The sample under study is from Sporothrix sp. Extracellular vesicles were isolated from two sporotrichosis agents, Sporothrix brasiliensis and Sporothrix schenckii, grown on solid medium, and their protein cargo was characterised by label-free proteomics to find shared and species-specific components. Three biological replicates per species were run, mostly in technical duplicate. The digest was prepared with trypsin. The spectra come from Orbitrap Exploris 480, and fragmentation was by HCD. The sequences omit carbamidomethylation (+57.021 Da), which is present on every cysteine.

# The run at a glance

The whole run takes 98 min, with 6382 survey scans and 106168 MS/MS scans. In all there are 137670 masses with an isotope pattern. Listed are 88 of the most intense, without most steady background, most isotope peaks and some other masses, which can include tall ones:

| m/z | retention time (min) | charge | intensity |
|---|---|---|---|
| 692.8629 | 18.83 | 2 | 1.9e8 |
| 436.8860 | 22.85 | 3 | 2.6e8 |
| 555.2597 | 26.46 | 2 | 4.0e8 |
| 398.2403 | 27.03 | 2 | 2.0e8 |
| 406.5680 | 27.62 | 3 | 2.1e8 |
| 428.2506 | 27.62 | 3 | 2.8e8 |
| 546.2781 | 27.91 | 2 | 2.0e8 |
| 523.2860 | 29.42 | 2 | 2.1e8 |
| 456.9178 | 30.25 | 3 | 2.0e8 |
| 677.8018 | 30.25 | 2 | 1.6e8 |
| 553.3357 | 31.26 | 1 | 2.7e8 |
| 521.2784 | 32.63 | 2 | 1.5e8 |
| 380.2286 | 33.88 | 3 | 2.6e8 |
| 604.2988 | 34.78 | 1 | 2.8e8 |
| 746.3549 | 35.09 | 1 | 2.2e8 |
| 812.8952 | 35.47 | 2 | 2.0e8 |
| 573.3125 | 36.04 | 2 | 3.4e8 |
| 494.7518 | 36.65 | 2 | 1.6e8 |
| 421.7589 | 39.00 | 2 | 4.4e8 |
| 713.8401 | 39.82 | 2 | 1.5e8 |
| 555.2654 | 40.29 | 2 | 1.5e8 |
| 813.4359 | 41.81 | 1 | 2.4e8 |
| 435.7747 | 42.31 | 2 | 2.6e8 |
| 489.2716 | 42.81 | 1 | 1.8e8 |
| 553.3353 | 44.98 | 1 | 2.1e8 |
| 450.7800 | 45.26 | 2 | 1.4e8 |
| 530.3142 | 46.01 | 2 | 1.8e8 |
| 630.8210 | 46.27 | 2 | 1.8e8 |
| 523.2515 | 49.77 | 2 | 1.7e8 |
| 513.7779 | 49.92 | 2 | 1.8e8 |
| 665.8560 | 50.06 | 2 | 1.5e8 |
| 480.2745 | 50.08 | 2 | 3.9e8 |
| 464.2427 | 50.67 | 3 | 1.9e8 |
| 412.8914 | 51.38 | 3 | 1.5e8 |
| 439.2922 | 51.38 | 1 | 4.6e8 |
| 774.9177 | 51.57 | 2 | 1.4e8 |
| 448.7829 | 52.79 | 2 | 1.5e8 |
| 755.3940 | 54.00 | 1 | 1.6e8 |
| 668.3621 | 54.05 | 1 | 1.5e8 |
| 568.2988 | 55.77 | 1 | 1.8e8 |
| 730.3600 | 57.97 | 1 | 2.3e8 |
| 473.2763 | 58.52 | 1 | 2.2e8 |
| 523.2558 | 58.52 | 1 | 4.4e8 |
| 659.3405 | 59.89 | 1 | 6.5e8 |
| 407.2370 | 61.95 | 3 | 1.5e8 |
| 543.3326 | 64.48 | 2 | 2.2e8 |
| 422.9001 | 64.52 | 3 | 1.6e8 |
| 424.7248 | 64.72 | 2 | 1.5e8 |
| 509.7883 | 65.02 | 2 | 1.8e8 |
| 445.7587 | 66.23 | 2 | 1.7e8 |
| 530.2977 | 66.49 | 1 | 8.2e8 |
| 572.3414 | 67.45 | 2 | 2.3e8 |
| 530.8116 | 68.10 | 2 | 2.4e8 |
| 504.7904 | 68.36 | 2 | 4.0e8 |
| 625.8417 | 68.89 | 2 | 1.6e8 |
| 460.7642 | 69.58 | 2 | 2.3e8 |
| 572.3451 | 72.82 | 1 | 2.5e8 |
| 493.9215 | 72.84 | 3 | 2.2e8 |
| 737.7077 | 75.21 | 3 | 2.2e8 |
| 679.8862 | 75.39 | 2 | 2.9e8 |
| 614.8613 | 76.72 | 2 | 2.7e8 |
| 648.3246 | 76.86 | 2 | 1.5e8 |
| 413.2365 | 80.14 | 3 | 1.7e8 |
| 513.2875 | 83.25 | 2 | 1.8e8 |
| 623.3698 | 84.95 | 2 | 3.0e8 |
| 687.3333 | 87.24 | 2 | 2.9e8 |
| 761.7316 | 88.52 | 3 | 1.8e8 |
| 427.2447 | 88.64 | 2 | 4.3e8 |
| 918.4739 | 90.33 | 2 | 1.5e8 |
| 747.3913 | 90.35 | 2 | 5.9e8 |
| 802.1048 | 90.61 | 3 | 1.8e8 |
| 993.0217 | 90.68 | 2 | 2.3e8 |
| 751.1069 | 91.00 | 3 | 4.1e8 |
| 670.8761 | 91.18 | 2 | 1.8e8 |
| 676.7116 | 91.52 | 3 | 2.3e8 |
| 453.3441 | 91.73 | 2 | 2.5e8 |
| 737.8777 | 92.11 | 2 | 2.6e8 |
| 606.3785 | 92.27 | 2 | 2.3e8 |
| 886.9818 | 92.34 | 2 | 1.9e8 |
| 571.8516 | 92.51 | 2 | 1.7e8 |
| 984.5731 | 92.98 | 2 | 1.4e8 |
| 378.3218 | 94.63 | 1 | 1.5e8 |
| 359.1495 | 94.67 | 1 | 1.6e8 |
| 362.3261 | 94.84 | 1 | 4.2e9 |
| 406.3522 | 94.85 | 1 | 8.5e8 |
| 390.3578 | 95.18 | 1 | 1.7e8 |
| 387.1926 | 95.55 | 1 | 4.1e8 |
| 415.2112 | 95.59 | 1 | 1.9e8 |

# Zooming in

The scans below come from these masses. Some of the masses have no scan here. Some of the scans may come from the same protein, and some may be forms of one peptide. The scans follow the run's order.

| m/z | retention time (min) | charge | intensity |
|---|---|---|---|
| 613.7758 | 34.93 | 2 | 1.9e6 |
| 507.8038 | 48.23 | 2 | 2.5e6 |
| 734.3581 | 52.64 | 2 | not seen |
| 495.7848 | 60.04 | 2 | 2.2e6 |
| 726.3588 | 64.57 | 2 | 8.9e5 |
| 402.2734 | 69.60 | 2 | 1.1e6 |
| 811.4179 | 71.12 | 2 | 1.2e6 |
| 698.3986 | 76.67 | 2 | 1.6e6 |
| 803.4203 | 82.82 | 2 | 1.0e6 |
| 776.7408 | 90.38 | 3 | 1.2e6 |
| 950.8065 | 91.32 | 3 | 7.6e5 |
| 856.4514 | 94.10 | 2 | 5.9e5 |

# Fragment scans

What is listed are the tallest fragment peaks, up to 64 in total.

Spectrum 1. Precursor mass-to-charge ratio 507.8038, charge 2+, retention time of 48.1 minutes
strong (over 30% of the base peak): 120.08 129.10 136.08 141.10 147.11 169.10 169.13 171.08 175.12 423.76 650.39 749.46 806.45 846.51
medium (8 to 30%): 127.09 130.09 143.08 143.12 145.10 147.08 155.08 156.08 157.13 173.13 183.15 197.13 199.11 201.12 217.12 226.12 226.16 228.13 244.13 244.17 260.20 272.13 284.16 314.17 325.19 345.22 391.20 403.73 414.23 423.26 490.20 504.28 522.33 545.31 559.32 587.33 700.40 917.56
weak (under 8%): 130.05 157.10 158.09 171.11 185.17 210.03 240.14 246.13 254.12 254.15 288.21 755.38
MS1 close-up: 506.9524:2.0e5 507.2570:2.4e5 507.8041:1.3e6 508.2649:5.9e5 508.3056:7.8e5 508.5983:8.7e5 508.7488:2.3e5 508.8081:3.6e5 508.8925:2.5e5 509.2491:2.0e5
Peaks accounted for: 141.10 a2 | 129.10 y1-H2O | 650.39 y6 | 169.10 b2 | 846.51 y8 | 423.76 y8^2 | 136.08 imm Y | 147.11 y1 | 749.46 y7 | 130.09 y1-NH3 | 325.19 internal-APVG | 423.26 y3 | 228.13 internal-VGA | 917.56 y9 | 260.20 y2 | 391.20 internal-GAVY | 522.33 y4 | 254.15 internal-PVG
Call: PAPVGAVYLK
Confidence in the match: secure, 99%
From: Vacuolar protein sorting-associated protein 13 (VPS13, A0ABP0CE24, Sporothrix eucalyptigena)

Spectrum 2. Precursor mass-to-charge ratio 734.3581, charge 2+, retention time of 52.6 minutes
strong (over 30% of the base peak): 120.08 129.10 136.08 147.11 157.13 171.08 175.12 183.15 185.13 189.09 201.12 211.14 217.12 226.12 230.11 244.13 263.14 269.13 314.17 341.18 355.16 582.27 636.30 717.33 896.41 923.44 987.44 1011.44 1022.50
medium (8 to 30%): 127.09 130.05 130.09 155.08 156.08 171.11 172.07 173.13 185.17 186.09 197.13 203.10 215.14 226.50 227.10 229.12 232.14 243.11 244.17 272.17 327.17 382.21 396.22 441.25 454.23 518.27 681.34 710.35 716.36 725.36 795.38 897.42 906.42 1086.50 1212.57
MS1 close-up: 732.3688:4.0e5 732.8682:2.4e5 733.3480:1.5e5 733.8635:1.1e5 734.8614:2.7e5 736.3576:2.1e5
Peaks accounted for: 175.12 y1 | 136.08 imm Y | 923.44 y7-CH4SO | 1022.50 y8-CH4SO | 269.13 b3 | 582.27 y4 | 987.44 y7 | 795.38 y6-CH4SO | 518.27 y4-CH4SO | 382.21 b4 | 1086.50 y8 | 172.07 b2 | 725.36 prec-H2O^2
Call: GNPLVQNYPYM(ox)R
Confidence in the match: probable, 90%
From: Vacuolar protein sorting-associated protein 13 (VPS13, A0ABP0CE24, Sporothrix eucalyptigena)

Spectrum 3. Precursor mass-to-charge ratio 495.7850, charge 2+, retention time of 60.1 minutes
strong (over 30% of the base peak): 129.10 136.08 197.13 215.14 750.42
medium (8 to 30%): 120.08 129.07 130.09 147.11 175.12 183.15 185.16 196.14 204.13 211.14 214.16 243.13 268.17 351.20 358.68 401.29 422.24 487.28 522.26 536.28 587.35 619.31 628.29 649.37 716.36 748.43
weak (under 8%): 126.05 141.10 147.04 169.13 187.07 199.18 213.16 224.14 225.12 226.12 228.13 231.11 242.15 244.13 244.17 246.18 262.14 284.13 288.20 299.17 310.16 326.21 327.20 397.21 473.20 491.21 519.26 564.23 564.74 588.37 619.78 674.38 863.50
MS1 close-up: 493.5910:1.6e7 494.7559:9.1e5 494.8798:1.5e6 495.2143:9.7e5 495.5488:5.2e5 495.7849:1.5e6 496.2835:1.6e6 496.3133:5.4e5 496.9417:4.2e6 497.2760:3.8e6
Peaks accounted for: 215.14 a2 | 129.10 y1-H2O | 120.08 imm F | 536.28 y5 | 649.37 y6 | 147.11 y1 | 748.43 y7 | 351.20 y3 | 130.09 y1-NH3 | 204.13 y2 | 487.28 prec-NH3^2 | 243.13 b2 | 422.24 y4 | 299.17 internal-INA | 225.12 b2-H2O | 327.20 internal-VIN | 519.26 y5-NH3
Call: EIVINAFGK
Confidence in the match: secure, 99%
From: Vacuolar protein sorting-associated protein 13 (VPS13, A0ABP0CE24, Sporothrix eucalyptigena)

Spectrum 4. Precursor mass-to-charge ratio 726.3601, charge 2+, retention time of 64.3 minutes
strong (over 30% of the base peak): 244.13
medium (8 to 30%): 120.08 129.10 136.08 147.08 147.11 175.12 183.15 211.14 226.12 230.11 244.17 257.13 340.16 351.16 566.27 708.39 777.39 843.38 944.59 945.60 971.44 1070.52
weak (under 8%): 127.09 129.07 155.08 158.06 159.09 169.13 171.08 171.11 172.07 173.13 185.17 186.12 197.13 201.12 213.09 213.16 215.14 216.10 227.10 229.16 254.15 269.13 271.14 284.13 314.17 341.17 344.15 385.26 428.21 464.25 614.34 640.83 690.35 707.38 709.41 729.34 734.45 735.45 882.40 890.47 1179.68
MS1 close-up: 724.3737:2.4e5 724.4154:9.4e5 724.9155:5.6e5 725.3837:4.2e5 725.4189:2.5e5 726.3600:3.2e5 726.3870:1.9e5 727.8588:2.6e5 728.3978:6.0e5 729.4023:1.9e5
Relative to scan 2, this peptide measures about 16.00 Da lighter. The peaks in common include that scan's b2, b3 and y1. Moved by the same mass: that scan's y4 to 566.27, y7 to 971.44, y8 to 1070.52.
Peaks accounted for: 971.44 y7 | 1070.52 y8 | 136.08 imm Y | 175.12 y1 | 566.27 y4 | 843.38 y6 | 729.34 y5 | 269.13 b3 | 640.83 y10^2 | 464.25 b5-NH3 | 172.07 b2
Call: GNPLVQNYPYMR
Confidence in the match: secure, 99%
From: Vacuolar protein sorting-associated protein 13 (VPS13, A0ABP0CE24, Sporothrix eucalyptigena)

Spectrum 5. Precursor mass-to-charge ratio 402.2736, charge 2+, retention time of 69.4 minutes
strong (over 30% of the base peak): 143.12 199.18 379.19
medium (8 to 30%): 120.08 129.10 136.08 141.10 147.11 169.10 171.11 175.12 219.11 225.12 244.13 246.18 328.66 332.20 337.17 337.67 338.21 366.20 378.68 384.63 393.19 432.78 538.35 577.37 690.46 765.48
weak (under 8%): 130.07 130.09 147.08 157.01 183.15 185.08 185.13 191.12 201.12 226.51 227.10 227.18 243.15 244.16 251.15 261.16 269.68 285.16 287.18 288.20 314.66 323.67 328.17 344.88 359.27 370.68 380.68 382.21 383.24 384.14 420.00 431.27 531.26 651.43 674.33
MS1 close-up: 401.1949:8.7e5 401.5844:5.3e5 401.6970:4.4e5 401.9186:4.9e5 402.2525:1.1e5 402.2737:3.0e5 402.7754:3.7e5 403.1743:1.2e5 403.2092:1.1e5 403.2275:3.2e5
Peaks accounted for: 199.18 a2 | 120.08 imm F | 577.37 y5 | 129.10 y1-H2O | 246.18 y2 | 147.11 y1 | 690.46 y6 | 130.09 y1-NH3 | 227.18 b2 | 359.27 y3
Call: IIAFLVK
Confidence in the match: favoured, 80%
Runners-up: none of these (outside chance, 20%)
From: Vacuolar protein sorting-associated protein 13 (VPS13, A0ABP0CE24, Sporothrix eucalyptigena), if the peptide is right

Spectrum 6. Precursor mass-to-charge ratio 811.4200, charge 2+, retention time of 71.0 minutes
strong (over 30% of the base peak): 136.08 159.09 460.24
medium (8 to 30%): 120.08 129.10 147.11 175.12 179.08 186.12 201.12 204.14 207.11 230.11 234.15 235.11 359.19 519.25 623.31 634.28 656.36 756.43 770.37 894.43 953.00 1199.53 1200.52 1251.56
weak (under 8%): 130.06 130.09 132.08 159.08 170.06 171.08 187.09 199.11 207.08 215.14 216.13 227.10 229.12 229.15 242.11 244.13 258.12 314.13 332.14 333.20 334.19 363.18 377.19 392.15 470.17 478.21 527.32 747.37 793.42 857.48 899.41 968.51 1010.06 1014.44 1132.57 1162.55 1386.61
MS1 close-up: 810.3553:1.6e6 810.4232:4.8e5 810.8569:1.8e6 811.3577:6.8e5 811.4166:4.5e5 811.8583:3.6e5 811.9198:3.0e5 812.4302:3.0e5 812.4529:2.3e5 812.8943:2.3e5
Peaks accounted for: 129.10 y1-H2O | 120.08 imm F | 230.11 b3 | 186.12 y2-H2O | 756.43 y7 | 147.11 y1 | 204.14 y2 | 159.08 b2 | 857.48 y8 | 1132.57 y10 | 130.09 y1-NH3 | 968.51 y9-NH3
Call: SAAFLM(ox)QTPQDVLGK
Confidence in the match: probable, 90%
From: Vacuolar protein sorting-associated protein 13 (VPS13, A0ABP0CE24, Sporothrix eucalyptigena)
Further peaks fit a co-eluting peptide: YAWGQDEFYPESK/2 at m/z 810.36, with 234.15 y2 | 235.11 b2 | 460.24 y4 | 478.21 b4 | 623.31 y5 | 770.37 y6 | 899.41 y7 | 1199.53 y10

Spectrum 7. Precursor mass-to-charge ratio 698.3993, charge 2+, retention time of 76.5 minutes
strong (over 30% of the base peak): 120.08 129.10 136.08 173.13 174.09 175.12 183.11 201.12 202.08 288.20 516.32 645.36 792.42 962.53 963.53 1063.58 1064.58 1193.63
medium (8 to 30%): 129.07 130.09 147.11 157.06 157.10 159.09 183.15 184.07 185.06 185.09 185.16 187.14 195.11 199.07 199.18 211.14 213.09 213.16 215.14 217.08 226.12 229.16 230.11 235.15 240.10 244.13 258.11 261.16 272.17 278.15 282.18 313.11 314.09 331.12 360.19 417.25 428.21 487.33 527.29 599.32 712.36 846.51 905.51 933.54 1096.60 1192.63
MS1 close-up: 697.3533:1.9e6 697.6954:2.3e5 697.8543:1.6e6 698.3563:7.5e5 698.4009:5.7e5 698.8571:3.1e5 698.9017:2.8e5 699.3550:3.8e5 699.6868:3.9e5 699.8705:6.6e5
Peaks accounted for: 136.08 imm Y | 129.10 y1-H2O | 173.13 a2 | 201.12 b2 | 183.11 b2-H2O | 282.18 b3-H2O | 244.13 y2-NH3 | 147.11 y1 | 933.54 y8 | 846.51 y7 | 1096.60 y9 | 130.09 y1-NH3 | 261.16 y2 | 487.33 y4
Call: VTVYSPYVILNK
Confidence in the match: secure, 99%
From: Vacuolar protein sorting-associated protein 13 (VPS13, A0ABP0CE24, Sporothrix eucalyptigena)

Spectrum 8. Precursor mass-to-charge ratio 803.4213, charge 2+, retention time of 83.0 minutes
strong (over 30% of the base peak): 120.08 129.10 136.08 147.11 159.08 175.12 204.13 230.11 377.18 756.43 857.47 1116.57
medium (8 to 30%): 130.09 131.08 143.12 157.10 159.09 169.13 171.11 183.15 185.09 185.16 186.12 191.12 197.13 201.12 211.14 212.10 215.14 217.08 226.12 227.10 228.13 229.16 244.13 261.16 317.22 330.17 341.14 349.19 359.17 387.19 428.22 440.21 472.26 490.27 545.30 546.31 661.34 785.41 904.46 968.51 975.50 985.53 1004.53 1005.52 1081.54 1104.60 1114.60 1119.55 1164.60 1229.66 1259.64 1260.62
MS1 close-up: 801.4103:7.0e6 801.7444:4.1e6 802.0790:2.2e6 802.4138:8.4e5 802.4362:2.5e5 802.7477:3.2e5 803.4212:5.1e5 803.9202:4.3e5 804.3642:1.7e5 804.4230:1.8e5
Compared with scan 6, the neutral mass is about 16.00 Da lighter. Shared peaks include that scan's b2, b3, y1, y2, y7 and y8. Moved by the same mass: that scan's y10 to 1116.57.
Peaks accounted for: 230.11 b3 | 756.43 y7 | 120.08 imm F | 1116.57 y10 | 129.10 y1-H2O | 857.47 y8 | 159.08 b2 | 377.18 b4 | 147.11 y1 | 204.13 y2 | 143.12 internal-LG-CO | 349.19 a4 | 985.53 y9 | 968.51 y9-NH3 | 1229.66 y11 | 171.11 internal-LG | 226.12 internal-PQ | 317.22 y3 | 130.09 y1-NH3 | 490.27 b5 | 131.08 a2 | 440.21 internal-PQDV | 359.17 b4-H2O | 261.16 internal-FL | 472.26 b5-H2O | 212.10 b3-H2O | 186.12 y2-H2O
Call: SAAFLMQTPQDVLGK
Confidence in the match: secure, 99%
From: Vacuolar protein sorting-associated protein 13 (VPS13, A0ABP0CE24, Sporothrix eucalyptigena)

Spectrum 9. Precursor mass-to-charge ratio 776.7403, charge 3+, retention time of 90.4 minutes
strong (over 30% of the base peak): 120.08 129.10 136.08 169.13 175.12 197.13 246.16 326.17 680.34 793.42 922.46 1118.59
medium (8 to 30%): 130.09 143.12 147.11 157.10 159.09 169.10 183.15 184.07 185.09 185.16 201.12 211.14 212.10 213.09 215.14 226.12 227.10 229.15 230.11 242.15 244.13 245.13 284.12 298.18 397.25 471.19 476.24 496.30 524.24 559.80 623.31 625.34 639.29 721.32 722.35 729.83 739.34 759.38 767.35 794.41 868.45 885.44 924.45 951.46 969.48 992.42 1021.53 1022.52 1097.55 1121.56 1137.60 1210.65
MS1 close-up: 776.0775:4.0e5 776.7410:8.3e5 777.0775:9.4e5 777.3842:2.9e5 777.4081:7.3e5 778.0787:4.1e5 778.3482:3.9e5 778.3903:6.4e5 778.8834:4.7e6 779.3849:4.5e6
Peaks accounted for: 1118.59 y10 | 169.13 internal-PV-CO | 680.34 y6 | 246.16 y2 | 136.08 imm Y | 922.46 y8 | 197.13 internal-PV | 175.12 y1 | 326.17 internal-PVE | 793.42 y7 | 230.11 internal-TQ | 183.15 internal-PL-CO | 868.45 b8 | 397.25 b4 | 211.14 internal-PL | 1097.55 b10 | 1021.53 y9 | 298.18 b3 | 157.10 a2 | 185.09 b2 | 1210.65 b11 | 559.80 y10^2 | 524.24 y4 | 623.31 y5 | 212.10 internal-TQ-H2O | 242.15 internal-QL | 969.48 b9
Call: SPLVVENETQLPVEIGVYDAR
Confidence in the match: secure, 99%
From: Vacuolar protein sorting-associated protein 13 (VPS13, A0ABP0CE24, Sporothrix eucalyptigena)

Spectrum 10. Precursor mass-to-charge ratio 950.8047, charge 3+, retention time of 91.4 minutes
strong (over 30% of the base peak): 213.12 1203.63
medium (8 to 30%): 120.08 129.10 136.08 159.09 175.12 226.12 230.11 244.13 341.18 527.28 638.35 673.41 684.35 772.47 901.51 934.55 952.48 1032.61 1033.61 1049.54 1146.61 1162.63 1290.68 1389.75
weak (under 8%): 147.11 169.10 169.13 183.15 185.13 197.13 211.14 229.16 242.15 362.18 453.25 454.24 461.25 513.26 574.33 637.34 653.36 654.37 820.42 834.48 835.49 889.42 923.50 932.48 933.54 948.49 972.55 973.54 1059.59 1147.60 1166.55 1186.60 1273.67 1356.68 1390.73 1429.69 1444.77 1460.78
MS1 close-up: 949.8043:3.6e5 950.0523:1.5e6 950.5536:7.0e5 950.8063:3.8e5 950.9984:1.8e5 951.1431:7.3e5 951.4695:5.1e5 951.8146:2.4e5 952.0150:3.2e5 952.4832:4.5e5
Peaks accounted for: 1203.63 y12 | 120.08 imm F | 129.10 a2 | 175.12 y1 | 901.51 y8 | 244.13 a3 | 1146.61 y11 | 772.47 y7 | 159.09 imm W | 972.55 y9 | 574.33 y5 | 1059.59 y10 | 889.42 b8 | 461.25 y4 | 242.15 internal-AIG | 1186.60 y12-NH3
Call: VGDSEWSKPQSFDAIGSSAEVVLQSAR
Confidence in the match: probable, 90%
From: Vacuolar protein sorting-associated protein 13 (VPS13, A0ABP0CE24, Sporothrix eucalyptigena)

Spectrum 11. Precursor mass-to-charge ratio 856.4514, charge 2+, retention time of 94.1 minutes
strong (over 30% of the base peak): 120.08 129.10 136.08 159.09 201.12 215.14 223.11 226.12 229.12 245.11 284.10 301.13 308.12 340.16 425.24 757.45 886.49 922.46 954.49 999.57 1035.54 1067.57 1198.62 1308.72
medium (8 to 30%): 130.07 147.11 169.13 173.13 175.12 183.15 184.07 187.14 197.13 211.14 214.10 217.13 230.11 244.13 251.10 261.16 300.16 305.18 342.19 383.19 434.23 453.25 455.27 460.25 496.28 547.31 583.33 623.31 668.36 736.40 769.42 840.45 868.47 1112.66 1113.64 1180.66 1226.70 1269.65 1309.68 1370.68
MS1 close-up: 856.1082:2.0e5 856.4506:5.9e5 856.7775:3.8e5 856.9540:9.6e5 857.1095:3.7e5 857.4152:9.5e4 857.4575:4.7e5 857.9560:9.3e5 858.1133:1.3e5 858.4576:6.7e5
Peaks accounted for: 201.12 a2 | 229.12 b2 | 136.08 imm Y | 922.46 y8 | 129.10 y1-H2O | 1035.54 y9 | 1198.62 y10 | 425.24 b4-H2O | 147.11 y1 | 623.31 y5 | 460.25 y4 | 261.16 y2 | 496.28 b5-H2O | 300.16 internal-LGE | 1370.68 y12 | 244.13 y2-NH3 | 1269.65 y11 | 736.40 y6
Call: DLLTAYLGEIYAQNK
Confidence in the match: uncertain, 50%
Runners-up: DLITAYLGEIYAQNK (uncertain, 50%)
From: Vacuolar protein sorting-associated protein 13 (VPS13, A0ABP0CE24, Sporothrix eucalyptigena)

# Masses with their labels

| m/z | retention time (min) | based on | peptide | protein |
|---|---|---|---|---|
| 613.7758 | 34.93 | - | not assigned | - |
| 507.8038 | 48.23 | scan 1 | PAPVGAVYLK | VPS13 |
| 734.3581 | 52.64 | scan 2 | GNPLVQNYPYM(ox)R | VPS13 |
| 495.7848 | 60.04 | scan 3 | EIVINAFGK | VPS13 |
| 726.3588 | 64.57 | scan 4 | GNPLVQNYPYMR | VPS13 |
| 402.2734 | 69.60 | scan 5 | IIAFLVK (uncertain) | VPS13, if the peptide is right |
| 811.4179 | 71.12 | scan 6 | SAAFLM(ox)QTPQDVLGK | VPS13 |
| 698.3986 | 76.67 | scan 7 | VTVYSPYVILNK | VPS13 |
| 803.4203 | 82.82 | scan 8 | SAAFLMQTPQDVLGK | VPS13 |
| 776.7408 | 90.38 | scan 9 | SPLVVENETQLPVEIGVYDAR | VPS13 |
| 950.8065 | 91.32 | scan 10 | VGDSEWSKPQSFDAIGSSAEVVLQSAR | VPS13 |
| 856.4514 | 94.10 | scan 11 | DLLTAYLGEIYAQNK (I or L uncertain) | VPS13 |

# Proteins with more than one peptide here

- Scans 1, 2, 3, 4, 6, 7, 8, 9, 10 and 11: 8 peptides of Vacuolar protein sorting-associated protein 13 (VPS13, A0ABP0CE24, Sporothrix eucalyptigena). These scans cover residues 1328-1342, 2026-2040, 2160-2180, 2197-2206, 2259-2270, 2382-2393, 2450-2476 and 2666-2674 of its 3330 residues. Scan 5 may belong here too.